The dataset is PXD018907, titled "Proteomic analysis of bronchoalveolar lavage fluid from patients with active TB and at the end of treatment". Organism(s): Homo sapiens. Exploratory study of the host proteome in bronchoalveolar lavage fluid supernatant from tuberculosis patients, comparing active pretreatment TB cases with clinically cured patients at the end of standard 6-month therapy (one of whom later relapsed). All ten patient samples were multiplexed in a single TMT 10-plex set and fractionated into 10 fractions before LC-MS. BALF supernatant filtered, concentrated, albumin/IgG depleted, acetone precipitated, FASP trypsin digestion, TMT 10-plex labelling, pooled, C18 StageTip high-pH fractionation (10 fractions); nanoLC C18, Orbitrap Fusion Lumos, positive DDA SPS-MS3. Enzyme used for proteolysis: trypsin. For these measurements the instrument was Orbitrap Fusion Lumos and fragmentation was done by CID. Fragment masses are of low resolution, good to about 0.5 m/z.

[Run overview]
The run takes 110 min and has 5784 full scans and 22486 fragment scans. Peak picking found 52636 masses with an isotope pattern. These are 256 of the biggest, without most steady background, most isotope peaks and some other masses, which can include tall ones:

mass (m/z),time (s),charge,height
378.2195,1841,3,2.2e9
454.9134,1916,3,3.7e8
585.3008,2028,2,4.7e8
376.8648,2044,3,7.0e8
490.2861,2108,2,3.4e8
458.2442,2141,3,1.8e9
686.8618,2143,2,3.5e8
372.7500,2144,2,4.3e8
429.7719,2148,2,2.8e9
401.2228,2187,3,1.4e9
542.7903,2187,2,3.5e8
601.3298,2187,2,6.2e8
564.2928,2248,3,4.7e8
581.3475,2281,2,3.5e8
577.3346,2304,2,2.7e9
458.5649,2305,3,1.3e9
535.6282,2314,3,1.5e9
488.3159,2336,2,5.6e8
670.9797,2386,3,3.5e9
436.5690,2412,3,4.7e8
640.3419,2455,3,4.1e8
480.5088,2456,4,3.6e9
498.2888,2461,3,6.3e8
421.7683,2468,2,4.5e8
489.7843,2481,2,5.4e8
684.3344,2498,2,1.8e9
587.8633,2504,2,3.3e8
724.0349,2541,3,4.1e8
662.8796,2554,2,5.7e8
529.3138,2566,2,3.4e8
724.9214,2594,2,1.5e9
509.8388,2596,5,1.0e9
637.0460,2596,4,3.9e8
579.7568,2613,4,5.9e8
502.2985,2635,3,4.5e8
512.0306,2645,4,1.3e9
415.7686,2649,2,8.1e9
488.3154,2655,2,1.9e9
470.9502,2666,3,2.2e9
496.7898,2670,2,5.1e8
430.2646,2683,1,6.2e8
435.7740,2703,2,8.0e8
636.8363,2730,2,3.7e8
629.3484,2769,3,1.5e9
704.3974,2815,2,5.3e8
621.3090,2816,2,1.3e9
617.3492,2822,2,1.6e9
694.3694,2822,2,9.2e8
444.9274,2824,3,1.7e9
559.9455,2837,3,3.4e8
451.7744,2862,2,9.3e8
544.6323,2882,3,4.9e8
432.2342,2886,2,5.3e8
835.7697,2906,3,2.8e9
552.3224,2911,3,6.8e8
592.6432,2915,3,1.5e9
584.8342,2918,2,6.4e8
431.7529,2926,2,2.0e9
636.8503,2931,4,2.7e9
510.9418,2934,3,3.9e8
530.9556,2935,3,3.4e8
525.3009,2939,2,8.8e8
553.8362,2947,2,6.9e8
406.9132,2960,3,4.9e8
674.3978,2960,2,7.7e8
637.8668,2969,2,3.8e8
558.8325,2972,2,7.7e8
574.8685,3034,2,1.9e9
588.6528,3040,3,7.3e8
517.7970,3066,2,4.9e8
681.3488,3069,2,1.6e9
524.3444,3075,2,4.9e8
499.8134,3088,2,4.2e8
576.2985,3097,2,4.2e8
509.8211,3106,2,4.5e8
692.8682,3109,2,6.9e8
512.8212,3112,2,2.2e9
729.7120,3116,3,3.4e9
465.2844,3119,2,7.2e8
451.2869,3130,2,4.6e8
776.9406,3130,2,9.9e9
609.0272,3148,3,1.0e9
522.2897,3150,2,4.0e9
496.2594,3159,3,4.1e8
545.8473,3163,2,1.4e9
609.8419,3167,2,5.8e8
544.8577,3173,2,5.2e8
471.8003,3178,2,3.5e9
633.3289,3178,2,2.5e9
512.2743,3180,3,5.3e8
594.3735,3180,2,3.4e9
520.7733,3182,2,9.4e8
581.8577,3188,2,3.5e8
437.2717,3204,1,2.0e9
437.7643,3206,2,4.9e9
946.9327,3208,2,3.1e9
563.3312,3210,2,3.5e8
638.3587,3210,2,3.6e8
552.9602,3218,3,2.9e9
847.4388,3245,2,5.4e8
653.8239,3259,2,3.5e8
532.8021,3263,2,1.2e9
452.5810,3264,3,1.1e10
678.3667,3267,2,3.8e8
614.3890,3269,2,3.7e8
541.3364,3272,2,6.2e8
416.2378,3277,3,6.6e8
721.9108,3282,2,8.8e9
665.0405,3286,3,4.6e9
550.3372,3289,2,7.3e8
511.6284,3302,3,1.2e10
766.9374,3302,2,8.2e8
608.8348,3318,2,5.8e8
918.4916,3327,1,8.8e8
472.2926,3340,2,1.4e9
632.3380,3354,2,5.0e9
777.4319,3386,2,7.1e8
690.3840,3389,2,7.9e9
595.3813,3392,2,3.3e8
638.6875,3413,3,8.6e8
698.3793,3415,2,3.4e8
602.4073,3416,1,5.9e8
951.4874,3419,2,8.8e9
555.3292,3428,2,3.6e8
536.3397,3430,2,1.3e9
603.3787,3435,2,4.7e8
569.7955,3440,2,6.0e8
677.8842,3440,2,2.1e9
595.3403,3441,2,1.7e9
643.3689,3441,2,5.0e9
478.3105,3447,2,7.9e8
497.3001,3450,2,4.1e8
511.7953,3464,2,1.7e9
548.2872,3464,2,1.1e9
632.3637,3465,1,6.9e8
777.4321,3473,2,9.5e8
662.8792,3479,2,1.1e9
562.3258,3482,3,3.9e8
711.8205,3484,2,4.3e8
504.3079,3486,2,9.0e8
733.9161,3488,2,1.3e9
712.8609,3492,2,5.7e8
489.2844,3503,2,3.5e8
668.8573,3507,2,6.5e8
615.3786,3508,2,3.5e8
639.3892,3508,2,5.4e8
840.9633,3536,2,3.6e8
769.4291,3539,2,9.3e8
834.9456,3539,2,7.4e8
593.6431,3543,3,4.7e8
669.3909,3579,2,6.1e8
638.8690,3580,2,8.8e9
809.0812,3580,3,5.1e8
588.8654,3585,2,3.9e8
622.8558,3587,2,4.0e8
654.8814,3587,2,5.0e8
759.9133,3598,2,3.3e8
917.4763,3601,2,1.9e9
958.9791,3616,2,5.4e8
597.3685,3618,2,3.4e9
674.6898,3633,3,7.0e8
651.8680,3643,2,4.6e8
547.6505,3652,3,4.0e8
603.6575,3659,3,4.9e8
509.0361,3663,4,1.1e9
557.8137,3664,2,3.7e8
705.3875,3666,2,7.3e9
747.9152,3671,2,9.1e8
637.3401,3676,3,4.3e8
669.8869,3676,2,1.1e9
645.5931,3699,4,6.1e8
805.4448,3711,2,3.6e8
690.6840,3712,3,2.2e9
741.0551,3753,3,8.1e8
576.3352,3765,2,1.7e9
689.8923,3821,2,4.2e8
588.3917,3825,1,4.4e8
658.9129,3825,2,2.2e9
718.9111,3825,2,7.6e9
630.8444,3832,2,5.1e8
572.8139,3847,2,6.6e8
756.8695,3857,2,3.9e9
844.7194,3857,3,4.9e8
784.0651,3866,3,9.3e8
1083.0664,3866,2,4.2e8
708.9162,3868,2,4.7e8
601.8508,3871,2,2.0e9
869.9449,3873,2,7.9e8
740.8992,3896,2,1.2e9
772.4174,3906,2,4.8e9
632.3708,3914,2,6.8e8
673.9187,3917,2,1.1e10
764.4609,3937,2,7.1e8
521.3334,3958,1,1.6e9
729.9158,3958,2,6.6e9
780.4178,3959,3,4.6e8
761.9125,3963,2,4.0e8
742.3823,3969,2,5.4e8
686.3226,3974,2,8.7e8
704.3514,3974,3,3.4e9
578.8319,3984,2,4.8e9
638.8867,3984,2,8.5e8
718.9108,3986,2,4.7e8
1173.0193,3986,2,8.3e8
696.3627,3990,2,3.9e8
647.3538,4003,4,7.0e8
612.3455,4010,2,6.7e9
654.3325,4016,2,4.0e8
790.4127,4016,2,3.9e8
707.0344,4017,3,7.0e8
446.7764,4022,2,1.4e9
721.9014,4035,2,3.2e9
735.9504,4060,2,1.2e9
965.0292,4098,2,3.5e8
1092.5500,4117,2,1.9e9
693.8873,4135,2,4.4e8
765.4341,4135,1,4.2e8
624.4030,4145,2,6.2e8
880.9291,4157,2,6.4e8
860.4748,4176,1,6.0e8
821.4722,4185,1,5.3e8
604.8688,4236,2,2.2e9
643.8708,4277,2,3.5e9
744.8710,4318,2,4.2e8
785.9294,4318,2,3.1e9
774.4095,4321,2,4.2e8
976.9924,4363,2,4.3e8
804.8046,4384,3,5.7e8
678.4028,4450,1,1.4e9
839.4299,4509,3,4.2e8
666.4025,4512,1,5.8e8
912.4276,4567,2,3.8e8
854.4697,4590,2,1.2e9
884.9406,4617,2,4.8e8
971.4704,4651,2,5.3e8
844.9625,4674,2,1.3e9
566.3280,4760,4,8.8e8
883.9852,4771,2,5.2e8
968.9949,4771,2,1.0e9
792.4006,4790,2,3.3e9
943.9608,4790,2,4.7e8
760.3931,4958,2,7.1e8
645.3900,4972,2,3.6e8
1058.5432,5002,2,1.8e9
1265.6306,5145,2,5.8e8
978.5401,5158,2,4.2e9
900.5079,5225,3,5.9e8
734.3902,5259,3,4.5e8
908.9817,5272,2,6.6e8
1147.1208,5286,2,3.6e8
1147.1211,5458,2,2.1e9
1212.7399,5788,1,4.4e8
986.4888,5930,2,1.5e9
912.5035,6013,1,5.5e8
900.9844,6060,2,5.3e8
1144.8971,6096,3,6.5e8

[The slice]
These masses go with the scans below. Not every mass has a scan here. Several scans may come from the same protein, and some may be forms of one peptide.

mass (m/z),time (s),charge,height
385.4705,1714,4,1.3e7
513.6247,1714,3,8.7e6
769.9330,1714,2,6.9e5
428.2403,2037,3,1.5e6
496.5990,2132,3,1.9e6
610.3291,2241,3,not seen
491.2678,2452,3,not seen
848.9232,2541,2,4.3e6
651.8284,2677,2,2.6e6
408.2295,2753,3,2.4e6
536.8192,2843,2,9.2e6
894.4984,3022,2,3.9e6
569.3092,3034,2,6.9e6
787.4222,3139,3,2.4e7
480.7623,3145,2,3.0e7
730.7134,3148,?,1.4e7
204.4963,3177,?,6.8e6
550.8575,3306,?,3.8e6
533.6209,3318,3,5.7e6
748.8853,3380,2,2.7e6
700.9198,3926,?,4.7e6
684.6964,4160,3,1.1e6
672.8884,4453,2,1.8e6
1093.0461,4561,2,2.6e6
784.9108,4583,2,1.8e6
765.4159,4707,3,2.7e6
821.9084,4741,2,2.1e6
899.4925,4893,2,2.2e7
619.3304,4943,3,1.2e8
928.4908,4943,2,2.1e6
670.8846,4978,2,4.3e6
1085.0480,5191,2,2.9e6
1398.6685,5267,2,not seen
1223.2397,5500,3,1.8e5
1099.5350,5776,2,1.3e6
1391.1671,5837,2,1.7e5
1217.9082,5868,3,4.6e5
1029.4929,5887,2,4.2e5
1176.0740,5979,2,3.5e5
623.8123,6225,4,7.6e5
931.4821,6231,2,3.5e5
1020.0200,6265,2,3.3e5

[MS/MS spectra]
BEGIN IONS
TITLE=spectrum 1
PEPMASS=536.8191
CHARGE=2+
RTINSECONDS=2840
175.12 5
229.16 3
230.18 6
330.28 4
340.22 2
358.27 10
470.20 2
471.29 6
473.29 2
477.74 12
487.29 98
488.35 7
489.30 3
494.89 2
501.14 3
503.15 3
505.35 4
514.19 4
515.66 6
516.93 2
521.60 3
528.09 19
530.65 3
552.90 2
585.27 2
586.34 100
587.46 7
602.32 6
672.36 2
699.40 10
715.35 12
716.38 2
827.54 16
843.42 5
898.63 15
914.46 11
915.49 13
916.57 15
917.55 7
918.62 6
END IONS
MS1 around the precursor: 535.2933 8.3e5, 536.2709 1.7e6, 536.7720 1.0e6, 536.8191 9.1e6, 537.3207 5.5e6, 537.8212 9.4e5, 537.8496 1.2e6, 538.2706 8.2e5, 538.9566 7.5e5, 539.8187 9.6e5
Fragment annotation:
- 175.12: y1
- 229.16: y2-17
- 330.28: a1
- 358.27: b1
- 471.29: b2
- 487.29: y4
- 488.35: y4 13C
- 528.09: p-18^2
- 585.27: y5-17
- 586.34: b3
- 587.46: b3 13C
- 602.32: y5
- 699.40: b4
- 715.35: y6
- 716.38: y6 13C
- 827.54: b5
- 898.63: b6
Peptide call: [+229.1629]-QLDIQAR (99%)

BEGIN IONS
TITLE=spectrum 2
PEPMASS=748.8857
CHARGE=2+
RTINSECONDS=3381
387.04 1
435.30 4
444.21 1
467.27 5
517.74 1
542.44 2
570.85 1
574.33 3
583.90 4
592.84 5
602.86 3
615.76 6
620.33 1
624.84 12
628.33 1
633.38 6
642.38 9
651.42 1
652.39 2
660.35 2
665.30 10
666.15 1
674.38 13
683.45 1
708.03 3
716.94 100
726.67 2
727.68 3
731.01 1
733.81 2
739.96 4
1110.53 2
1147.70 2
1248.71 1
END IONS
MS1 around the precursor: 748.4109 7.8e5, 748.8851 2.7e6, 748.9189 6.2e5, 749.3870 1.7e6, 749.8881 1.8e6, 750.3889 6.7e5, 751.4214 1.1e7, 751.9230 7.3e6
Fragment annotation:
- 467.27: b6^2
- 574.33: b8^2
- 624.84: b9^2
- 665.30: b10-18^2
- 674.38: b10^2
- 739.96: p-18^2
Peptide call: [+229.1629]-M[+15.9949]RPSTDTITVM (98%)

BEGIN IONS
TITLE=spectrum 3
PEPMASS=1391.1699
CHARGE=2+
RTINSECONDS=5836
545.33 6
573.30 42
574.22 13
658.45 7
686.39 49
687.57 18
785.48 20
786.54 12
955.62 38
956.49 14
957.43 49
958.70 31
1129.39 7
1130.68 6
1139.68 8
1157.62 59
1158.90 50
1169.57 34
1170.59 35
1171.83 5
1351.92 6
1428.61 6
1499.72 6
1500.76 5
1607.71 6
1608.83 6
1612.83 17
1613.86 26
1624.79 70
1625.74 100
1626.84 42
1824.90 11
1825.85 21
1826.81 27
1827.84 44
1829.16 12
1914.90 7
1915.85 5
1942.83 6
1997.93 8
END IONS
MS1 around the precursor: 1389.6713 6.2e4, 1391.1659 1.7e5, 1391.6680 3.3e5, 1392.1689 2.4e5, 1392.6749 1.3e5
Fragment annotation:
- 545.33: a3
- 573.30: b3
- 574.22: b3 13C
- 658.45: a4
- 686.39: b4
- 687.57: b4 13C
- 785.48: y6
- 786.54: y6 13C
- 955.62: b7
- 956.49: b7 13C
- 957.43: y8
- 1139.68: b9-18
- 1157.62: b9
- 1169.57: y10
- 1499.72: b12
- 1500.76: b12 13C
- 1607.71: y14-17
- 1608.83: y14-17 13C
- 1612.83: b13
- 1624.79: y14
- 1824.90: b15
- 1826.81: y16
Peptide call: [+229.1629]-TLEIPGN[+0.9840]SDPNMIPDGDFNSYVR (90%)

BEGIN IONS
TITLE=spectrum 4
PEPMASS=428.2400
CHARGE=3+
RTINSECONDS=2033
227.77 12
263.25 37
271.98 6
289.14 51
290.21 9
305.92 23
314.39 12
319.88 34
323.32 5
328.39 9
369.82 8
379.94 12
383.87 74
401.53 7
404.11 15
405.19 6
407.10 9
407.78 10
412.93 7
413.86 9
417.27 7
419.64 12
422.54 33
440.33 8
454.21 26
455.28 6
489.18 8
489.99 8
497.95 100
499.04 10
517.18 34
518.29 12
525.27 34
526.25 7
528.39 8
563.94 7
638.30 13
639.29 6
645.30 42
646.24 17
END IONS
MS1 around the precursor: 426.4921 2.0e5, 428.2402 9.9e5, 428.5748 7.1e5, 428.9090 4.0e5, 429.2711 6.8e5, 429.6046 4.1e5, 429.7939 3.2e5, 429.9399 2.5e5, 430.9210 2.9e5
Fragment annotation:
- 227.77: b2^2
- 263.25: b3^2
- 289.14: y2
- 319.88: b4^2
- 323.32: y5^2
- 379.94: y6^2
- 383.87: b5^2
- 404.11: y3
- 405.19: y3 13C
- 422.54: p-18^3
- 440.33: b6^2
- 454.21: b2
- 455.28: b2 13C
- 497.95: b7^2
- 517.18: y4
- 518.29: y4 13C
- 525.27: b3
- 526.25: b3 13C
- 638.30: b4
- 639.29: b4 13C
- 645.30: y5
- 646.24: y5 13C
Peptide call: [+229.1629]-SHALQLN[+0.9840]NR (98%)

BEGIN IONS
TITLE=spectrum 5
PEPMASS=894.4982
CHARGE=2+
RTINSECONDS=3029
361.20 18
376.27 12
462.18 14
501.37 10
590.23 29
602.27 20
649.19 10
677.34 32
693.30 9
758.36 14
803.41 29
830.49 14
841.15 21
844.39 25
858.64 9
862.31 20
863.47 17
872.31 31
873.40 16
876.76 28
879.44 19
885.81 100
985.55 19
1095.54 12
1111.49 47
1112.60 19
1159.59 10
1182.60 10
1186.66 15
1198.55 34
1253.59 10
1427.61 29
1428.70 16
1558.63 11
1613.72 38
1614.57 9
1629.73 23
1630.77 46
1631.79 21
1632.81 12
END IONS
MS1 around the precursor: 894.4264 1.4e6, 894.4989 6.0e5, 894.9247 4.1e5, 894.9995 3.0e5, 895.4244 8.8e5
Fragment annotation:
- 376.27: y1
- 501.37: b3
- 602.27: y3
- 758.36: b5
- 803.41: y6
- 885.81: p-18^2
- 985.55: b7
- 1159.59: y9
- 1186.66: b10
Peptide call: [+229.1629]-SLAQEQVGGSPEK[+229.1629] (99%)

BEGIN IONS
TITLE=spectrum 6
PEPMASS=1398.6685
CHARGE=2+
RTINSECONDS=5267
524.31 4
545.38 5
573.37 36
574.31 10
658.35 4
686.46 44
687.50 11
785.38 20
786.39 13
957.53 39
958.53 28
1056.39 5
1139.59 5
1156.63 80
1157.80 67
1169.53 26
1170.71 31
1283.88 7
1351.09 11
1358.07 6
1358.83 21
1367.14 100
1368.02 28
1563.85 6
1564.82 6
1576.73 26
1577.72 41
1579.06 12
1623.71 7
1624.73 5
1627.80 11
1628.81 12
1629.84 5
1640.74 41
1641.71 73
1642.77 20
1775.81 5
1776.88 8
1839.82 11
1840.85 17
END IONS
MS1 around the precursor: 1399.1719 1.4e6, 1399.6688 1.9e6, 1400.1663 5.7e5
Against scan 3, this peptide measures about 15.00 Da heavier. Recurring here: scan 3's b3, b4, y6, y8 and y10. Moved by the same mass: that scan's b13 to 1627.80, b15 to 1839.82.
Fragment annotation:
- 524.31: y4
- 545.38: a3
- 573.37: b3
- 574.31: b3 13C
- 658.35: a4
- 686.46: b4
- 687.50: b4 13C
- 785.38: y6
- 786.39: y6 13C
- 957.53: y8
- 958.53: y8 13C
- 1056.39: y19^2
- 1139.59: b9-17
- 1156.63: b9
- 1157.80: b9 13C
- 1169.53: y10
- 1623.71: y14-17
- 1624.73: y14-17 13C
- 1627.80: b13
- 1628.81: b13 13C
- 1640.74: y14
- 1839.82: b15
Peptide call: [+229.1629]-TLEIPGNSDPNM[+15.9949]IPDGDFNSYVR (90%)

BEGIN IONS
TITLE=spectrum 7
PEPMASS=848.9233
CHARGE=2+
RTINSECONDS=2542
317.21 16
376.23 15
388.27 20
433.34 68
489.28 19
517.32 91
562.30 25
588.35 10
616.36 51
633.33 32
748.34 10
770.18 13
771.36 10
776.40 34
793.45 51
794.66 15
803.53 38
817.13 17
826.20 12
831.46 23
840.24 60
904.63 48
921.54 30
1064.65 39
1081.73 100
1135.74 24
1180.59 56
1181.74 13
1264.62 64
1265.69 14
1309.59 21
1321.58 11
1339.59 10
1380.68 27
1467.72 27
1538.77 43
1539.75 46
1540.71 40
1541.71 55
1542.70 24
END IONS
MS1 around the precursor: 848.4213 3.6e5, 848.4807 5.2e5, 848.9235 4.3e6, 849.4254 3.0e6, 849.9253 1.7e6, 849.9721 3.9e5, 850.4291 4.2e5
Fragment annotation:
- 317.21: b1
- 376.23: y1
- 388.27: b2
- 433.34: y2
- 489.28: a3
- 517.32: b3
- 562.30: y3
- 588.35: a4
- 616.36: b4
- 633.33: y4
- 776.40: b5
- 793.45: y5
- 840.24: p-18^2
- 921.54: y6
- 1064.65: b7
- 1081.73: y7
- 1135.74: b8
- 1180.59: y8
- 1181.74: y8 13C
- 1264.62: b9
- 1265.69: b9 13C
- 1309.59: y9
- 1321.58: b10
- 1380.68: y10
Peptide call: [+229.1629]-SAEVC[+57.0215]QC[+57.0215]AEGK[+229.1629] (99%)

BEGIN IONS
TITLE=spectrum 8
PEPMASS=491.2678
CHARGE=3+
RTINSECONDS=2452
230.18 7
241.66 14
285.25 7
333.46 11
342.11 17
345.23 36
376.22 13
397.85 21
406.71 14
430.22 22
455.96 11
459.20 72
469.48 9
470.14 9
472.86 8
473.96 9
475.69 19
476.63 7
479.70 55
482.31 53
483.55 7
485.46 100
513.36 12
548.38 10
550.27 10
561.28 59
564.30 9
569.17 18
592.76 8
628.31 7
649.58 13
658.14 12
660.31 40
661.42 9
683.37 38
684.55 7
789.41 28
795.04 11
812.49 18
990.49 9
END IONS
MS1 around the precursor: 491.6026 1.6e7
Fragment annotation:
- 241.66: y4^2
- 285.25: y5^2
- 342.11: y6^2
- 345.23: y3
- 397.85: y7-18^2
- 406.71: y7^2
- 430.22: b2
- 482.31: y4
- 485.46: p-18^3
- 561.28: b3
- 564.30: b8^2
- 569.17: y5
- 592.76: b9^2
- 649.58: b10^2
- 660.31: b4
- 661.42: b4 13C
- 683.37: y6
- 684.55: y6 13C
- 789.41: b5
- 812.49: y7
- 990.49: b7
Peptide call: [+229.1629]-TVMVENSHGLR (99%)

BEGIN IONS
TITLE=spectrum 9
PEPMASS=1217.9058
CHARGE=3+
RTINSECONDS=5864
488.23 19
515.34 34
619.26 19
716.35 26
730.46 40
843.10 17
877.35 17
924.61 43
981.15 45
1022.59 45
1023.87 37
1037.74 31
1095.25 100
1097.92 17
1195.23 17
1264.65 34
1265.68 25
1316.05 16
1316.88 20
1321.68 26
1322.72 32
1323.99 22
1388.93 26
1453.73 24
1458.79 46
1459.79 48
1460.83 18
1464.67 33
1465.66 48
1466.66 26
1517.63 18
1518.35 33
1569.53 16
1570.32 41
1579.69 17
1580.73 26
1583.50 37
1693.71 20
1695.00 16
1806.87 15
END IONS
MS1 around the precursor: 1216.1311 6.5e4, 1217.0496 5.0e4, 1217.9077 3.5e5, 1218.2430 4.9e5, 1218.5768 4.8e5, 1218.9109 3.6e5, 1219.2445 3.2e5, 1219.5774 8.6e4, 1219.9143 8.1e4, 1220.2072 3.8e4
Fragment annotation:
- 488.23: y4
- 515.34: b3
- 619.26: y5
- 716.35: a6
- 877.35: y7
- 1022.59: b8
- 1097.92: y18^2
- 1195.23: b20^2
- 1264.65: b10
- 1265.68: b10 13C
- 1316.05: y22^2
- 1321.68: b11
- 1322.72: b22-18^2
- 1458.79: b12
- 1459.79: b12 13C
- 1464.67: y12
- 1517.63: b25^2
- 1569.53: y27^2
- 1579.69: y13
Peptide call: [+229.1629]-GLDGATYDLEGHPQYLLDSNSWIEEMPSER (90%)

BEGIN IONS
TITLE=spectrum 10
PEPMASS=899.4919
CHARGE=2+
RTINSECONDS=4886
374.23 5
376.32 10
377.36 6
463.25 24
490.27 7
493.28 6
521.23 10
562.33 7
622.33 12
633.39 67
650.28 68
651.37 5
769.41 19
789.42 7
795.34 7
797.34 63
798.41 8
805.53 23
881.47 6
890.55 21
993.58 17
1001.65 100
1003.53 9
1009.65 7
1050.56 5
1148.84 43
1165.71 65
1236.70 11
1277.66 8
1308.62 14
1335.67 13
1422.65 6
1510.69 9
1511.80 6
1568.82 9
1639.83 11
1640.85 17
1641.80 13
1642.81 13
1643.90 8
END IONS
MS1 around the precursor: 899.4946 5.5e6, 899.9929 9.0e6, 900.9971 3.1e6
Fragment annotation:
- 374.23: b2
- 376.32: y1
- 463.25: y2
- 493.28: a3
- 521.23: b3
- 562.33: y3
- 622.33: a4
- 633.39: y4
- 650.28: b4
- 651.37: b4 13C
- 769.41: a5
- 797.34: b5
- 798.41: b5 13C
- 805.53: y6
- 890.55: p-18^2
- 993.58: b7
- 1001.65: y8
- 1050.56: b8
- 1148.84: y9
- 1165.71: b9
- 1236.70: b10
- 1277.66: y10
- 1335.67: b11
- 1422.65: b12
Peptide call: [+229.1629]-GSFEFPVGDAVSK[+229.1629] (99%)

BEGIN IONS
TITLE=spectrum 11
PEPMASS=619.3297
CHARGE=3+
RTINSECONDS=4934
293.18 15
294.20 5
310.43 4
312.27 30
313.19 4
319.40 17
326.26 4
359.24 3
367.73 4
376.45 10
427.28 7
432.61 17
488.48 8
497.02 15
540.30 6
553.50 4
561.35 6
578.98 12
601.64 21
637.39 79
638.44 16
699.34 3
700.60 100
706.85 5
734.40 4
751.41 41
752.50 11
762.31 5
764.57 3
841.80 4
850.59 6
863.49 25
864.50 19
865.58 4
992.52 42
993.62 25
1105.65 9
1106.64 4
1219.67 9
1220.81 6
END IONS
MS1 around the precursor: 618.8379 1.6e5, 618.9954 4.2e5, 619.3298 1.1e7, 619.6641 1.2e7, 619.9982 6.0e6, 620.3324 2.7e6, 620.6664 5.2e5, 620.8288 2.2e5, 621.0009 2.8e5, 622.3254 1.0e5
Fragment annotation:
- 312.27: y2
- 319.40: y5^2
- 359.24: b1
- 376.45: y6^2
- 427.28: y3
- 432.61: y7^2 or b5^2
- 497.02: b6^2
- 540.30: y4
- 553.50: b7^2
- 578.98: y9^2
- 601.64: b8-18^2
- 637.39: y5
- 638.44: y5 13C
- 700.60: b4
- 734.40: y6-17
- 751.41: y6
- 752.50: y6 13C
- 863.49: b5
- 992.52: b6
- 1105.65: b7
- 1106.64: b7 13C
- 1219.67: b8
- 1220.81: b8 13C
Peptide call: [+229.1629]-EELVYELNPLDHR (99%)

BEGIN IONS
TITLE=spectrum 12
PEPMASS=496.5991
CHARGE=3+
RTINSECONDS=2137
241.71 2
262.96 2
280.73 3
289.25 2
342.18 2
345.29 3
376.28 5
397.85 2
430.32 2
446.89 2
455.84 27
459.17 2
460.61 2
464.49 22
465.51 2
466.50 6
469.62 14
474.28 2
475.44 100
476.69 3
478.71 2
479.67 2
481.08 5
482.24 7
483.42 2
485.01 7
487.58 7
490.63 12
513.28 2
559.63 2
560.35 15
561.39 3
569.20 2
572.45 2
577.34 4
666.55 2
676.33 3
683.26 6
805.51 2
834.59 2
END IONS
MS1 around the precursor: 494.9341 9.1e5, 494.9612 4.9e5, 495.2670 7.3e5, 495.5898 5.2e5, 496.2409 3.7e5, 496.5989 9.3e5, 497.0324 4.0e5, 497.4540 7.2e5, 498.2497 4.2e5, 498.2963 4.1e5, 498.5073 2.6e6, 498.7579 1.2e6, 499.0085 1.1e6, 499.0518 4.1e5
Relative to scan 8, the neutral mass is about 15.99 Da heavier. The peaks in common include that scan's b2, y3, y4, y5 and y6. Shifted by that mass: that scan's b3 to 577.34, b4 to 676.33.
Fragment annotation:
- 345.29: y3
- 430.32: b2
- 482.24: y4
- 483.42: y4 13C
- 490.63: p-18^3
- 560.35: b3-17
- 561.39: b3-17 13C
- 569.20: y5
- 577.34: b3
- 676.33: b4
- 683.26: y6
Peptide call: [+229.1629]-TVM[+15.9949]VENSHGLR (99%)

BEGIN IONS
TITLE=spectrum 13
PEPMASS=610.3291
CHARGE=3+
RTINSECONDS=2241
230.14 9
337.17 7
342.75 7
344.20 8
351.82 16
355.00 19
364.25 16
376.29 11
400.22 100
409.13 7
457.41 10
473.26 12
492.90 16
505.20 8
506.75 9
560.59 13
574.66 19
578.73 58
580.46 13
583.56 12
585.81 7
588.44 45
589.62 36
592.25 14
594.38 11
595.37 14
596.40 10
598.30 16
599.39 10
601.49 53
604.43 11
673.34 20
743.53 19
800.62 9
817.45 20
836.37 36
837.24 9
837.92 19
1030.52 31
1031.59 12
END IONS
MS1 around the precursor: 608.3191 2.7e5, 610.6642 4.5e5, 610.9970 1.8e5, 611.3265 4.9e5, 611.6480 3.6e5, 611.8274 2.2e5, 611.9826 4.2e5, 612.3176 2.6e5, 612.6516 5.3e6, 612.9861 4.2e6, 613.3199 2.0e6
Fragment annotation:
- 342.75: b4^2
- 344.20: b1
- 376.29: y1
- 400.22: b5^2
- 409.13: y5^2
- 457.41: b6^2
- 473.26: y2
- 506.75: b7^2 or y7-18^2
- 604.43: p-18^3
- 743.53: y11^2
- 817.45: y5
- 1030.52: y7
- 1031.59: y7 13C
Peptide call: [+229.1629]-NPSRN[+0.9840]NVPC[+57.0215]SPK[+229.1629] (90%); or [+229.1629]-NPSRNN[+0.9840]VPC[+57.0215]SPK[+229.1629] (5%)
The fragments leave the site open.

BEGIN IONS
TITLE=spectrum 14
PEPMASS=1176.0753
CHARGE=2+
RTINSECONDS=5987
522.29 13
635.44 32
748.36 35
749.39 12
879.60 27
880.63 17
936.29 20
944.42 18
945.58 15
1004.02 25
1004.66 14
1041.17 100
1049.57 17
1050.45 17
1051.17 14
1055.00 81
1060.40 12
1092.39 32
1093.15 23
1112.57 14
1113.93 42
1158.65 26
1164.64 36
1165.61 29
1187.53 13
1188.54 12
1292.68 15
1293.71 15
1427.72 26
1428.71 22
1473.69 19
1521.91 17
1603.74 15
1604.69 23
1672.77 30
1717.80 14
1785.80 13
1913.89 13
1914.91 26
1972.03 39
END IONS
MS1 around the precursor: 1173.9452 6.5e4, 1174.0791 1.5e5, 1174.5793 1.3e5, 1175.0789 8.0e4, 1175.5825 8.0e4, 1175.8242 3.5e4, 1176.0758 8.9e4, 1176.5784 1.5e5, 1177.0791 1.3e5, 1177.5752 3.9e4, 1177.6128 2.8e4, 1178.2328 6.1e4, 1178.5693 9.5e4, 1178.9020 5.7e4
Fragment annotation:
- 522.29: b2
- 635.44: b3
- 748.36: b4
- 749.39: b4 13C
- 879.60: b5
- 880.63: b5 13C
- 936.29: b6
- 1049.57: b7
- 1055.00: b17^2
- 1112.57: y10-18
- 1164.64: b8
- 1165.61: b8 13C
- 1187.53: y11
- 1188.54: y11 13C
- 1292.68: b10
- 1603.74: y15
- 1913.89: b15
Peptide call: [+229.1629]-EYLIMGLDGATYDLEGHPQ (99%)

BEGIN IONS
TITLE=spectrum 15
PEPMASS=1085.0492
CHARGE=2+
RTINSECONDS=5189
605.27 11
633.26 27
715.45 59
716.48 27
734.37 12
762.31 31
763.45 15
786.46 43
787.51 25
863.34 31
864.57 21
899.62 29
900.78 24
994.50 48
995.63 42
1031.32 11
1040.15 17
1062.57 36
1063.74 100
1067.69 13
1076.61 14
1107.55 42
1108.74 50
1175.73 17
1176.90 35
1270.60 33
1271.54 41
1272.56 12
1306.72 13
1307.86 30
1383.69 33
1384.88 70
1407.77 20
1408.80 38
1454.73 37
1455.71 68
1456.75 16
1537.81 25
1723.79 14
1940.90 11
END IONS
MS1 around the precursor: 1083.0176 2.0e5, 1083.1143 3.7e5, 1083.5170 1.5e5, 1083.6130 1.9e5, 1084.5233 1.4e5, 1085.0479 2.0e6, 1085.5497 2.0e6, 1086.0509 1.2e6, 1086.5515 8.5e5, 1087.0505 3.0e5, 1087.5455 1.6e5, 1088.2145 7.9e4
Fragment annotation:
- 605.27: a4
- 633.26: b4
- 715.45: y7
- 716.48: y7 13C
- 734.37: a5
- 762.31: b5
- 763.45: b5 13C
- 786.46: y8
- 787.51: y8 13C
- 863.34: b6
- 899.62: y9
- 994.50: b7
- 1062.57: y10
- 1107.55: b8
- 1175.73: y11
- 1270.60: b9
- 1306.72: y12
- 1383.69: b10
- 1407.77: y13
- 1454.73: b11
Peptide call: [+229.1629]-GC[+57.0215]GEQ[+0.9840]TMIYLAPTLAASR (90%)

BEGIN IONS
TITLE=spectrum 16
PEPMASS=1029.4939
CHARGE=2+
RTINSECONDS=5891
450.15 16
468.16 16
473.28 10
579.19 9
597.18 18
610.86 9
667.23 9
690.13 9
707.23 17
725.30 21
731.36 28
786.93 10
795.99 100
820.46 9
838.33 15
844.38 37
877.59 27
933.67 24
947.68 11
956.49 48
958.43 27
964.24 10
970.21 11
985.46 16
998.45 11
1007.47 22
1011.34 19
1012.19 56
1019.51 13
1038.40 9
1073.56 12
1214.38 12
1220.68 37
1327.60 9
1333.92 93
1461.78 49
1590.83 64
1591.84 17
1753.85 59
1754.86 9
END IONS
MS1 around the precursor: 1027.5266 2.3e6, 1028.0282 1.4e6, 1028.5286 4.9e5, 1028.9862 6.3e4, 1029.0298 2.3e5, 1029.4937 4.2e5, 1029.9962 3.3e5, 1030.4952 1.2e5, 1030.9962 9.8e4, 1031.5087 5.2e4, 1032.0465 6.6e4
Fragment annotation:
- 450.15: y4-18
- 468.16: y4
- 579.19: y5-18
- 597.18: y5
- 707.23: y6-18
- 725.30: y6
- 731.36: b5
- 820.46: y7-18
- 838.33: y7
- 844.38: b6
- 958.43: b7
- 985.46: y8
- 1073.56: b8
- 1214.38: y10
- 1220.68: b9
- 1327.60: y11
- 1333.92: b10
- 1461.78: b11
- 1590.83: b12
- 1591.84: b12 13C
- 1753.85: b13
- 1754.86: b13 13C
Peptide call: [+229.1629]-AAC[+57.0215]AQLNDFLQEYGTQ (99%)

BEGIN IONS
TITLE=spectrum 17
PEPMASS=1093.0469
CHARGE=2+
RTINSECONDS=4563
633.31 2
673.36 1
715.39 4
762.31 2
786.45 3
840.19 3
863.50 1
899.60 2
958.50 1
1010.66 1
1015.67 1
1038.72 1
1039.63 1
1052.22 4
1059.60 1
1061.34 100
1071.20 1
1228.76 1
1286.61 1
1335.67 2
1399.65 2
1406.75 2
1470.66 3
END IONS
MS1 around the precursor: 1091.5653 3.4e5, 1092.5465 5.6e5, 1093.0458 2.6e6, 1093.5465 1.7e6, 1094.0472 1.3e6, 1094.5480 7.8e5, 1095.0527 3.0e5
Compared with scan 15, this peptide measures about 16.00 Da heavier. Recurring here: scan 15's b4, b5, y7 and y8. Shifted by that mass: scan 15's b9 to 1286.61, b10 to 1399.65, b11 to 1470.66.
Fragment annotation:
- 633.31: b4
- 715.39: y7
- 762.31: b5
- 786.45: y8
- 1286.61: b9
- 1399.65: b10
- 1406.75: y13-17
- 1470.66: b11
Peptide call: [+229.1629]-GC[+57.0215]GEQ[+0.9840]TM[+15.9949]IYLAPTLAASR (90%)

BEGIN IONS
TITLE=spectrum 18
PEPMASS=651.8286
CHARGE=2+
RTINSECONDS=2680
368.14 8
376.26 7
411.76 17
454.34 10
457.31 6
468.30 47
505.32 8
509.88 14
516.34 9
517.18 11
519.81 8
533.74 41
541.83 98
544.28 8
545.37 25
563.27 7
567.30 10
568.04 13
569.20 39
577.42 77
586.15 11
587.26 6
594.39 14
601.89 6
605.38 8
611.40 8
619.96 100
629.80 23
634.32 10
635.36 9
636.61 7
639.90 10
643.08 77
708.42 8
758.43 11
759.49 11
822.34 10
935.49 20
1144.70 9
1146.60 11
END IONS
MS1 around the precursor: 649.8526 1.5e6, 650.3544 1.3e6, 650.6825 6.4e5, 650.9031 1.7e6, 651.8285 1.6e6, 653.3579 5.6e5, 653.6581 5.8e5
Fragment annotation:
- 368.14: y3
- 411.76: b6^2
- 457.31: b3
- 468.30: b7^2
- 541.83: b8^2
- 577.42: b9^2
- 594.39: b4
- 643.08: p-18^2
- 708.42: b5
- 822.34: b6
- 935.49: b7
Peptide call: [+229.1629]-GVAHNNLM[+15.9949]AM (90%); or [+229.1629]-GVAHNNLMAM[+15.9949] (10%)
The fragments leave the site open.

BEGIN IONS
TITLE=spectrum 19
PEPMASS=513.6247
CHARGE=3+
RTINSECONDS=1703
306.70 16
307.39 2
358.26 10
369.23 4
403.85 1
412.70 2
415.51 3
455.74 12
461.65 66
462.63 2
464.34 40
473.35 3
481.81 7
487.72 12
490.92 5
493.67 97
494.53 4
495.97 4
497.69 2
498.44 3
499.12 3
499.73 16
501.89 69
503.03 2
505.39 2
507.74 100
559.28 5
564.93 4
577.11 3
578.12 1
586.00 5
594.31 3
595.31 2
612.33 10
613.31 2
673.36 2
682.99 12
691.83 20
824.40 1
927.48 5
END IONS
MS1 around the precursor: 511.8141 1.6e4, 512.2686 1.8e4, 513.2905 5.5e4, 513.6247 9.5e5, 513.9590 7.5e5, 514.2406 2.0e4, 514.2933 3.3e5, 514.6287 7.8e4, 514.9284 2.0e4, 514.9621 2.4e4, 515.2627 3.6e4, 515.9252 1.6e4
Fragment annotation:
- 306.70: y5^2
- 358.26: b4^2
- 369.23: y3
- 464.34: b6^2
- 481.81: y8-18^2
- 490.92: y8^2
- 559.28: b3
- 586.00: b8^2
- 594.31: y5-18
- 612.33: y5
- 613.31: y5 13C
- 682.99: b10^2
- 824.40: y7
- 927.48: b6
Peptide call: [+229.1629]-SIERPDSRPPR (99%)

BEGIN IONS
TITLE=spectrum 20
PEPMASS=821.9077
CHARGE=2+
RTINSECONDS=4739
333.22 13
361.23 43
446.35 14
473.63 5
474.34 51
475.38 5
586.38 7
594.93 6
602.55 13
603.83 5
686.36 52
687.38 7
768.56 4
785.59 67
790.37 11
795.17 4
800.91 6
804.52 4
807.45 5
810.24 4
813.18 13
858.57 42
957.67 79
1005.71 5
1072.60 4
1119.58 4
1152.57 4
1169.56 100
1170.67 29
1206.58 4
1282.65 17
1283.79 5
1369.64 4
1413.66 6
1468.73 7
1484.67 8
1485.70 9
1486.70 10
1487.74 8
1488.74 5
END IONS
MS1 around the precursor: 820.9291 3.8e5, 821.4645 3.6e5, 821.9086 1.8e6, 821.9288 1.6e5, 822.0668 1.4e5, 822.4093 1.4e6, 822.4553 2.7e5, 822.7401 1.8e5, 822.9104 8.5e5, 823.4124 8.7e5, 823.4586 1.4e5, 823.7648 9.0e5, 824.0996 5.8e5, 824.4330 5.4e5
Compared with scan 3, the neutral mass is about 1138.52 Da lighter. The peaks in common include that scan's y6, y8 and y10. Moved by the same mass: scan 3's b12 to 361.23 (b1 here), b13 to 474.34 (b2 here), b15 to 686.36 (b4 here).
Fragment annotation:
- 333.22: a1
- 361.23: b1
- 446.35: a2
- 474.34: b2
- 475.38: b2 13C
- 686.36: b4
- 687.38: b4 13C
- 768.56: y6-17
- 785.59: y6
- 813.18: p-18^2
- 858.57: b6
- 957.67: y8
- 1005.71: b7
- 1072.60: y9
- 1119.58: b8
- 1152.57: y10-17
- 1169.56: y10
- 1170.67: y10 13C
- 1206.58: b9
- 1282.65: y11
- 1283.79: y11 13C
- 1369.64: b10
- 1468.73: b11
Peptide call: [+229.1629]-MIPDGDFNSYVR (99%)

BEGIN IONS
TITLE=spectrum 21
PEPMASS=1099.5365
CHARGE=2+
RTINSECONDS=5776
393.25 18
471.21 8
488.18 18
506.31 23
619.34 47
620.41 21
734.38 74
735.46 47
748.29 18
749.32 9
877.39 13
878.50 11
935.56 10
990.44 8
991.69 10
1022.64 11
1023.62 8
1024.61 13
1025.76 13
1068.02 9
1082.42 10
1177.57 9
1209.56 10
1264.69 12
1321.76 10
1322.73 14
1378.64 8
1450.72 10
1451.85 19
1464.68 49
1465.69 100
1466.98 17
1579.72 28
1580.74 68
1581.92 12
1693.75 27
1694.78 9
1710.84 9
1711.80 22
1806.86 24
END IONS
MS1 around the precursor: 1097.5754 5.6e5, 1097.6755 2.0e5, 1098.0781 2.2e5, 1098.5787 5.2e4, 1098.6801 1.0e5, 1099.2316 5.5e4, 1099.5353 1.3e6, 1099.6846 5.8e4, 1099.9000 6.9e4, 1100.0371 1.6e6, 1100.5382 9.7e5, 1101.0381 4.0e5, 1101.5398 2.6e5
Relative to scan 9, the neutral mass is about 1453.64 Da lighter. Shared peaks include that scan's y4, y5, y7 and y12.
Fragment annotation:
- 393.25: b1
- 471.21: y4-17
- 488.18: y4
- 506.31: b2
- 619.34: y5
- 620.41: y5 13C
- 734.38: b4
- 748.29: y6
- 749.32: y6 13C
- 877.39: y7
- 935.56: b6
- 990.44: y8
- 1022.64: b7
- 1023.62: b7 13C
- 1321.76: b9
- 1450.72: b10
- 1464.68: y12
- 1579.72: y13 or b11
- 1693.75: b12-17
- 1694.78: b12-17 13C
- 1710.84: b12
Peptide call: [+229.1629]-YLLDSNSWIEEMPSER (99%)

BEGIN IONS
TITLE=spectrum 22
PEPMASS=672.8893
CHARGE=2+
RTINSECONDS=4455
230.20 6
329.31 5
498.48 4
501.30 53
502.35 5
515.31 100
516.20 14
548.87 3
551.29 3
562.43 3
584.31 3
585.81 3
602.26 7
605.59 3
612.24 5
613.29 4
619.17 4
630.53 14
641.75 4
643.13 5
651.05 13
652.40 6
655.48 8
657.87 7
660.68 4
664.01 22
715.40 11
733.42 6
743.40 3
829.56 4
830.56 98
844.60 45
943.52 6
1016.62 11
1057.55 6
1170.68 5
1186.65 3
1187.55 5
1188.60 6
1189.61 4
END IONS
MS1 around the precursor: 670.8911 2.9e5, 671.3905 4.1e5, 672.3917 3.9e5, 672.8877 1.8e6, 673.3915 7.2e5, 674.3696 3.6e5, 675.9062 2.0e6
Fragment annotation:
- 329.31: b1
- 501.30: b3
- 502.35: b3 13C
- 515.31: y4
- 516.20: y4 13C
- 584.31: b4-18
- 602.26: b4
- 630.53: y5
- 664.01: p-18^2
- 715.40: b5
- 743.40: y6
- 830.56: b6
- 844.60: y7
- 943.52: b7
- 1016.62: y9
- 1057.55: b8
- 1170.68: b9
Peptide call: [+229.1629]-VGDTLN[+0.9840]LNLR (99%)

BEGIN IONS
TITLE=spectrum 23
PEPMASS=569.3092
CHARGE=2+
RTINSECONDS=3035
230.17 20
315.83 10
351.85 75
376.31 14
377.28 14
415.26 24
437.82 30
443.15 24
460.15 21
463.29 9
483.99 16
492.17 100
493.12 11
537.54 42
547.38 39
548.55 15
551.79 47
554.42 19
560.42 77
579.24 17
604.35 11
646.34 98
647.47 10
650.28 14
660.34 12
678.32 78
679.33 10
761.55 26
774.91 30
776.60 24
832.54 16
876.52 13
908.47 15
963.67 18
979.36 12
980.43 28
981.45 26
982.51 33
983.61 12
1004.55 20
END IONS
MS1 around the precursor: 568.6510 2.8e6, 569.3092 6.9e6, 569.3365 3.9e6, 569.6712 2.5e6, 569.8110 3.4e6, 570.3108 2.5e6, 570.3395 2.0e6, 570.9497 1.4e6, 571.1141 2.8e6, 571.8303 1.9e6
Fragment annotation:
- 377.28: b1
- 443.15: y4-17
- 460.15: y4
- 492.17: b2
- 493.12: b2 13C
- 560.42: p-18^2
- 579.24: b3
- 646.34: y6
- 647.47: y6 13C
- 660.34: b4-18
- 678.32: b4
- 679.33: b4 13C
- 761.55: y7
- 876.52: b6
Peptide call: [+229.1629]-FDSVPTSR (99%)

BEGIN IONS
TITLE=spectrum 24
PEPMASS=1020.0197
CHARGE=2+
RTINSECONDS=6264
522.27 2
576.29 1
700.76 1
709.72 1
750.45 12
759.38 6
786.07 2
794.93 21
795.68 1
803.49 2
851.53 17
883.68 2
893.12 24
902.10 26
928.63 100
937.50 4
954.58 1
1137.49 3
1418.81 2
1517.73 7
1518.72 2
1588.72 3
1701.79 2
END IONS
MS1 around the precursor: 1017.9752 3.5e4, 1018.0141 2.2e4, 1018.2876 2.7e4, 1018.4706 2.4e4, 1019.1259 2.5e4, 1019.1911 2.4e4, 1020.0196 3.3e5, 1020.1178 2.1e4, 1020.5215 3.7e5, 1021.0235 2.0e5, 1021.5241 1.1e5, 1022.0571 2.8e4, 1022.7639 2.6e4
Fragment annotation:
- 522.27: y5
- 576.29: b3
- 803.49: b6
- 851.53: y8
- 902.10: b7 or b16^2
- 1137.49: y11
- 1517.73: b13
- 1518.72: b13 13C
- 1588.72: b14
- 1701.79: b15
Peptide call: [+229.1629]-SMQGGLVGNDETVALTAF (90%)

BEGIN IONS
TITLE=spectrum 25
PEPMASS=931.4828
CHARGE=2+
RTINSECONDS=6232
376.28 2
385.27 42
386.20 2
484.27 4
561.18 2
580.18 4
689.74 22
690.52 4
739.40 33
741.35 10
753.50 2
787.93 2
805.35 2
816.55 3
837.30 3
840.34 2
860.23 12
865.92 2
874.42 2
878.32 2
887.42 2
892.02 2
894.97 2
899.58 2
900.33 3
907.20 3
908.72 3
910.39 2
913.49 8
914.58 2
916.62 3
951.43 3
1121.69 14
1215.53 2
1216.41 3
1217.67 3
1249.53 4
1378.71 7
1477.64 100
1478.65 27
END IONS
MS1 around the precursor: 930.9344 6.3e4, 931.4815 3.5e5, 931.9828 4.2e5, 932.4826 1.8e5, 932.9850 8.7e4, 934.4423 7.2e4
Fragment annotation:
- 385.27: y4
- 386.20: y4 13C
- 484.27: y5
- 741.35: y7
- 951.43: b6
- 1121.69: b8
- 1249.53: b9
- 1378.71: b10
- 1477.64: b11
- 1478.65: b11 13C
Peptide call: [+229.1629]-EC[+57.0215]VGFEAVQEVPVGL (90%)

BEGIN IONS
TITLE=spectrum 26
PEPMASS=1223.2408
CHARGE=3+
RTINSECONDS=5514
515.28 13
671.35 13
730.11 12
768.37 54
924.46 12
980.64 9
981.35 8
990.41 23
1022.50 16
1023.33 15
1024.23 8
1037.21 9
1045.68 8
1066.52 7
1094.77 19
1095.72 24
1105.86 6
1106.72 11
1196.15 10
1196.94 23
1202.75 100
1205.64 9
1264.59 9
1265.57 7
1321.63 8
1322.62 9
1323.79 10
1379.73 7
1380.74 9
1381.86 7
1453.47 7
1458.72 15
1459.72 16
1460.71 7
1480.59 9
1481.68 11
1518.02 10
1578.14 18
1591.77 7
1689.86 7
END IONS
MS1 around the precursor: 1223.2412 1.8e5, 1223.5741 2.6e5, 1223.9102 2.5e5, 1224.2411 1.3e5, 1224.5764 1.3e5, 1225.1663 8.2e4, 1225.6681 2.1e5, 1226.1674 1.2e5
Compared with scan 9, the neutral mass is about 16.01 Da heavier. Shared peaks include scan 9's b3, b8, b10, b11 and b12. Shifted by that mass, divided by the ion's charge: that scan's y12 to 1480.59, y18^2 to 1105.86, y22^2 to 1323.79.
Fragment annotation:
- 515.28: b3
- 730.11: b12^2
- 980.64: b16^2
- 990.41: y8
- 1022.50: b8
- 1037.21: b17^2
- 1094.77: b18^2
- 1105.86: y18^2
- 1202.75: y20^2
- 1264.59: b10
- 1265.57: b10 13C
- 1321.63: b11
- 1323.79: y22^2
- 1458.72: b12
- 1459.72: b12 13C
- 1480.59: y12
- 1481.68: y12 13C
Peptide call: [+229.1629]-GLDGATYDLEGHPQYLLDSNSW[+15.9949]IEEMPSER (60%); or [+229.1629]-GLDGATYDLEGHPQYLLDSNSWIEEM[+15.9949]PSER (30%)
The fragments leave the site open.

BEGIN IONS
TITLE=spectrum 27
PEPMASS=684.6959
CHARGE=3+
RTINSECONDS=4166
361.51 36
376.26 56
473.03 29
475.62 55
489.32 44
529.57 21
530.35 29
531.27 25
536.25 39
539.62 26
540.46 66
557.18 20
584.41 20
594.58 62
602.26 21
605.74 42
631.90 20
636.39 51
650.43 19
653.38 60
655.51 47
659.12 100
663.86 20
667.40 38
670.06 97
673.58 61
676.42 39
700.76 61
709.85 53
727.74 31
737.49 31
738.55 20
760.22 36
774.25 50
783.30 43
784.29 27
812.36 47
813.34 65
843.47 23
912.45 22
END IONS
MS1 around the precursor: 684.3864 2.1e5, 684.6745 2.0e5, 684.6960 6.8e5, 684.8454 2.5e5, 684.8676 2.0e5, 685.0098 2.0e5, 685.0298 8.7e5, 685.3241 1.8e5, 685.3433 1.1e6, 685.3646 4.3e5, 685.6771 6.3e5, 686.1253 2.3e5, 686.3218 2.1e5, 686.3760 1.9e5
Fragment annotation:
- 539.62: b8^2
- 584.41: b4
- 602.26: y5
- 605.74: b9^2
- 783.30: b12^2
- 812.36: y14^2
- 843.47: y7
Peptide call: [+229.1629]-TVPGHLDEMQLDIQAR (99%)

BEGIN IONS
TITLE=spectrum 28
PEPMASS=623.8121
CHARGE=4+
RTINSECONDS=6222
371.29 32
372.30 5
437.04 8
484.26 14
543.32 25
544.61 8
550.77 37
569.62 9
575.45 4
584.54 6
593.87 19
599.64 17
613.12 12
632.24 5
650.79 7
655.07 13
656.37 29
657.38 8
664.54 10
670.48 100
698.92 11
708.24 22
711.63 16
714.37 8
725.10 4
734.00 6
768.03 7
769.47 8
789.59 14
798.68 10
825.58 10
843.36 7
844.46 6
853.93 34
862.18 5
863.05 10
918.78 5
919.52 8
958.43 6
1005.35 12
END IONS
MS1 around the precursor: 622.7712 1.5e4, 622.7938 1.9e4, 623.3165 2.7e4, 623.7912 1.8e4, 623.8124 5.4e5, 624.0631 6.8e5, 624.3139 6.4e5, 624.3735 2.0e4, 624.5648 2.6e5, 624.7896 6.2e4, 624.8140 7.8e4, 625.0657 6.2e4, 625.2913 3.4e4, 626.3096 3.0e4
Fragment annotation:
- 371.29: y3
- 372.30: y3 13C
- 484.26: y4
- 543.32: b3
- 655.07: b9^2
- 656.37: b4
- 657.38: b4 13C
- 711.63: b10^2
- 714.37: y6
- 734.00: y12^2
- 768.03: b11^2
- 769.47: b5
- 798.68: y13^2
- 825.58: b12^2
- 843.36: y7
- 918.78: y15^2
- 958.43: y8
- 1005.35: b15^2
Peptide call: [+229.1629]-ALEILQEEDLIDEDDIPVR + a calcium ion in place of two protons (+37.947 Da) (site open) (90%)

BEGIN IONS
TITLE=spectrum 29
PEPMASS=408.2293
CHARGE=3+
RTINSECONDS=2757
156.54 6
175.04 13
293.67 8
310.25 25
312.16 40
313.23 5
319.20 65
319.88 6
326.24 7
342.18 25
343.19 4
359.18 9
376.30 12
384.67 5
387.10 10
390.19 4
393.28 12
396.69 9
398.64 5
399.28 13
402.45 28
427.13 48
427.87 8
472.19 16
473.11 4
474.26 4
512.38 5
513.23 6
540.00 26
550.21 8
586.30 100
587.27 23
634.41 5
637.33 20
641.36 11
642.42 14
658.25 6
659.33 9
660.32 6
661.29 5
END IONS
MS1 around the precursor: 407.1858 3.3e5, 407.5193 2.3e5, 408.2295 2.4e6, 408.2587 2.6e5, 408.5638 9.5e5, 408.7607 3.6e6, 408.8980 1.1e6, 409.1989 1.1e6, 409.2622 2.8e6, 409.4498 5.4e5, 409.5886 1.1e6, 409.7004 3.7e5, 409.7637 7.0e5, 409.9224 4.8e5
Compared with scan 11, this peptide measures about 633.30 Da lighter. Shared peaks include that scan's b1, y2, y3, y5, y5^2 and y6^2. Shifted by that mass: that scan's b7 to 472.19 (b2 here), b8 to 586.30 (b3 here).
Fragment annotation:
- 156.54: y2^2
- 175.04: y1
- 310.25: y5-18^2
- 312.16: y2
- 319.20: y5^2
- 342.18: b4^2
- 359.18: b1
- 376.30: y6^2
- 398.64: b5^2
- 402.45: p-18^3
- 427.13: y3
- 472.19: b2
- 473.11: b2 13C
- 586.30: b3
- 587.27: b3 13C
- 637.33: y5
Peptide call: [+229.1629]-ELNPLDHR (99%)

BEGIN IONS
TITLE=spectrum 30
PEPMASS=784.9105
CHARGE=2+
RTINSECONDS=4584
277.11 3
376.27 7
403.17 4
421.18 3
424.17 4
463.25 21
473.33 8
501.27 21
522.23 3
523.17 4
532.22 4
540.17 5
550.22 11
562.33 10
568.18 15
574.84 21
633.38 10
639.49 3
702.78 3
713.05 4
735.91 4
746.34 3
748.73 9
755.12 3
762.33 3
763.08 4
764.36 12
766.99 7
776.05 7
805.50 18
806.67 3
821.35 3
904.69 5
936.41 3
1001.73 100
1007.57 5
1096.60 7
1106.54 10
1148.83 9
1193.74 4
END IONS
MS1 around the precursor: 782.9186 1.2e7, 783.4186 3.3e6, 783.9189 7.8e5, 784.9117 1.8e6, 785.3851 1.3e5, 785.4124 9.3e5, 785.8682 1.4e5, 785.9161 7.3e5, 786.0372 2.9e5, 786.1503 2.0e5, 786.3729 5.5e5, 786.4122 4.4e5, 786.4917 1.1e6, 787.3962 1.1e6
Against scan 10, the neutral mass is about 229.16 Da lighter. Recurring here: scan 10's y1, y2, y3, y4, y6, y8 and y9. Moved by the same mass: scan 10's b4 to 421.18, b5 to 568.18, b7 to 764.36, b8 to 821.35, b9 to 936.41.
Fragment annotation:
- 376.27: y1
- 403.17: b4-18
- 421.18: b4
- 463.25: y2
- 501.27: y8^2
- 540.17: a5
- 550.22: b5-18
- 562.33: y3
- 568.18: b5
- 574.84: y9^2
- 633.38: y4
- 639.49: y10^2
- 713.05: y11^2
- 746.34: b7-18
- 748.73: y5
- 764.36: b7
- 776.05: p-18^2
- 805.50: y6
- 806.67: y6 13C
- 821.35: b8
- 904.69: y7
- 936.41: b9
- 1001.73: y8
- 1007.57: b10
- 1106.54: b11
- 1148.83: y9
- 1193.74: b12
Peptide call: GSFEFPVGDAVSK[+229.1629] (99%)

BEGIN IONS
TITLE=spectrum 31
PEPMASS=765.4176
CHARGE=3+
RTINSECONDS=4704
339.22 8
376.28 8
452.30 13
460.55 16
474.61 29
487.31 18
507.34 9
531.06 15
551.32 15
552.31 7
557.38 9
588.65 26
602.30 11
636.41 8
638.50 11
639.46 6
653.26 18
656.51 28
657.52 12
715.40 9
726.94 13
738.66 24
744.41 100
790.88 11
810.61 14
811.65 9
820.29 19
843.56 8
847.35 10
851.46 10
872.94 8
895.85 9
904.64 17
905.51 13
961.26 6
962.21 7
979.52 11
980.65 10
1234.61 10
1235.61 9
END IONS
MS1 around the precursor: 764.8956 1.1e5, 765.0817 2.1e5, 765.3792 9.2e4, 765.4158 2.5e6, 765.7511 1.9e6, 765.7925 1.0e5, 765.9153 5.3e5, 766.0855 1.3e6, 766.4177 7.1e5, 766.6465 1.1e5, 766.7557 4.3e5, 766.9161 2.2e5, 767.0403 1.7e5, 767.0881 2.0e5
Relative to scan 27, this peptide measures about 242.17 Da heavier. Recurring here: scan 27's y5 and y7. Moved by the same mass, divided by the ion's charge: that scan's b12^2 to 904.64 (b14^2 here).
Fragment annotation:
- 474.61: b7^2
- 487.31: y4
- 531.06: b8^2
- 551.32: y9-18^2
- 557.38: b3
- 588.65: b9^2
- 602.30: y5
- 638.50: b4-18
- 639.46: b4-18 13C
- 653.26: b10^2
- 656.51: b4
- 657.52: b4 13C
- 715.40: y6
- 790.88: b12^2
- 810.61: b6
- 811.65: b6 13C
- 820.29: y14^2
- 843.56: y7
- 847.35: b13^2
- 904.64: b14^2
- 961.26: b15^2
- 1234.61: y10
- 1235.61: y10 13C
Peptide call: [+229.1629]-ILTVPGHLDEM[+15.9949]QLDIQAR (99%)

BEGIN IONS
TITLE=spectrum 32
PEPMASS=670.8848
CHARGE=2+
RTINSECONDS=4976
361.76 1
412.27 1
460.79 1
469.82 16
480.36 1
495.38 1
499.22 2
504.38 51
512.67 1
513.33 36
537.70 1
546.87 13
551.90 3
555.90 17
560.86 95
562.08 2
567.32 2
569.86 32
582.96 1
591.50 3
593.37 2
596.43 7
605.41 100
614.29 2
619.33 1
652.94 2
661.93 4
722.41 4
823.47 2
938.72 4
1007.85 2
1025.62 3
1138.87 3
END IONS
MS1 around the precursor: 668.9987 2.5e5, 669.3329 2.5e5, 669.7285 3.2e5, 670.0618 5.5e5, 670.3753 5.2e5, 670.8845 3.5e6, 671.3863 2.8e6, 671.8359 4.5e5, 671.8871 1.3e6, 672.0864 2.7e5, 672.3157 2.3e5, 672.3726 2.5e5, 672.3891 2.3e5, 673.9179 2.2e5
Fragment annotation:
- 469.82: b6^2
- 513.33: b7^2
- 569.86: b8^2
- 593.37: b3
- 605.41: b9^2
- 661.93: p-18^2
- 722.41: b4
- 823.47: b5
- 938.72: b6
- 1025.62: b7
- 1138.87: b8
Peptide call: [+229.1629]-LHLETDSLAL (99%)

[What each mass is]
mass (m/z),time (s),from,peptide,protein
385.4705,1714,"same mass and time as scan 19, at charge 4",[+229.1629]-SIERPDSRPPR,C4A (or a close relative)
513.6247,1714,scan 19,[+229.1629]-SIERPDSRPPR,C4A (or a close relative)
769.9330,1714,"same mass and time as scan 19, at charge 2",[+229.1629]-SIERPDSRPPR,C4A (or a close relative)
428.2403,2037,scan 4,[+229.1629]-SHALQLN[+0.9840]NR,C4A (or a close relative)
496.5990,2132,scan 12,[+229.1629]-TVM[+15.9949]VENSHGLR,C4A (or a close relative)
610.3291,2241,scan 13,[+229.1629]-NPSRN[+0.9840]NVPC[+57.0215]SPK[+229.1629] (site uncertain),C4A (or a close relative)
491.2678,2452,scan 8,[+229.1629]-TVMVENSHGLR,C4A (or a close relative)
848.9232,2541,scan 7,[+229.1629]-SAEVC[+57.0215]QC[+57.0215]AEGK[+229.1629],C4A (or a close relative)
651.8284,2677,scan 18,[+229.1629]-GVAHNNLM[+15.9949]AM (site uncertain),C4A (or a close relative)
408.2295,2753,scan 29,[+229.1629]-ELNPLDHR,C4A (or a close relative)
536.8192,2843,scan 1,[+229.1629]-QLDIQAR,C4A (or a close relative)
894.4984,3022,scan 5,[+229.1629]-SLAQEQVGGSPEK[+229.1629],C4A (or a close relative)
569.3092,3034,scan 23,[+229.1629]-FDSVPTSR,C4A (or a close relative)
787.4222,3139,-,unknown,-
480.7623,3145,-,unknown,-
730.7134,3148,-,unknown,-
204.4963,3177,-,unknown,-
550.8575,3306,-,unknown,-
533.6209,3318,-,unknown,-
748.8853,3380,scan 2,[+229.1629]-M[+15.9949]RPSTDTITVM,C4A (or a close relative)
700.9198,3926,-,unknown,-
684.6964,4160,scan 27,[+229.1629]-TVPGHLDEMQLDIQAR,C4A (or a close relative)
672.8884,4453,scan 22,[+229.1629]-VGDTLN[+0.9840]LNLR,C4A (or a close relative)
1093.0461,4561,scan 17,[+229.1629]-GC[+57.0215]GEQ[+0.9840]TM[+15.9949]IYLAPTLAASR,C4A (or a close relative)
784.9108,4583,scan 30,GSFEFPVGDAVSK[+229.1629],C4A (or a close relative)
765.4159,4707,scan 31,[+229.1629]-ILTVPGHLDEM[+15.9949]QLDIQAR,C4A (or a close relative)
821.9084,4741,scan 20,[+229.1629]-MIPDGDFNSYVR,C4A (or a close relative)
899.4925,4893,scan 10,[+229.1629]-GSFEFPVGDAVSK[+229.1629],C4A (or a close relative)
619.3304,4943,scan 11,[+229.1629]-EELVYELNPLDHR,C4A (or a close relative)
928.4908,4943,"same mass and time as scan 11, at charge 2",[+229.1629]-EELVYELNPLDHR,C4A (or a close relative)
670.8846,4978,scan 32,[+229.1629]-LHLETDSLAL,C4A (or a close relative)
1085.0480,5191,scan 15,[+229.1629]-GC[+57.0215]GEQ[+0.9840]TMIYLAPTLAASR,C4A (or a close relative)
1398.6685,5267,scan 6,[+229.1629]-TLEIPGNSDPNM[+15.9949]IPDGDFNSYVR,C4A (or a close relative)
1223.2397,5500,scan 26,[+229.1629]-GLDGATYDLEGHPQYLLDSNSW[+15.9949]IEEMPSER (site uncertain),C4A (or a close relative)
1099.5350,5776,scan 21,[+229.1629]-YLLDSNSWIEEMPSER,C4A (or a close relative)
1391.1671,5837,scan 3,[+229.1629]-TLEIPGN[+0.9840]SDPNMIPDGDFNSYVR,C4A (or a close relative)
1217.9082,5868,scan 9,[+229.1629]-GLDGATYDLEGHPQYLLDSNSWIEEMPSER,C4A (or a close relative)
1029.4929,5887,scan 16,[+229.1629]-AAC[+57.0215]AQLNDFLQEYGTQ,C4A (or a close relative)
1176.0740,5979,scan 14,[+229.1629]-EYLIMGLDGATYDLEGHPQ,C4A (or a close relative)
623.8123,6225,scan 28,[+229.1629]-ALEILQEEDLIDEDDIPVR with a calcium ion in place of two protons (+37.947 Da); the site is not settled,C4A (or a close relative)
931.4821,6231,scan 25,[+229.1629]-EC[+57.0215]VGFEAVQEVPVGL,C4A (or a close relative)
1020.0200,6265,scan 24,[+229.1629]-SMQGGLVGNDETVALTAF,C4A (or a close relative)

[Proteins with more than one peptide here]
- Scans 1, 2, 3, 4, 5, 6, 7, 8, 9, 10, 11, 12, 13, 14, 15, 16, 17, 18, 19, 20, 21, 22, 23, 24, 25, 26, 27, 28, 29, 30, 31 and 32: 27 peptides of Complement C4-A (C4A, P0C0L4). These scans cover residues 60-71, 167-185, 252-269, 474-494, 589-598, 757-775, 917-929, 942-954, 957-979, 1009-1026, 1087-1099, 1127-1144, 1211-1220, 1341-1349, 1526-1548, 1584-1594, 1682-1716 and 1725-1740 of its 1744 residues. Each could also come from a close relative.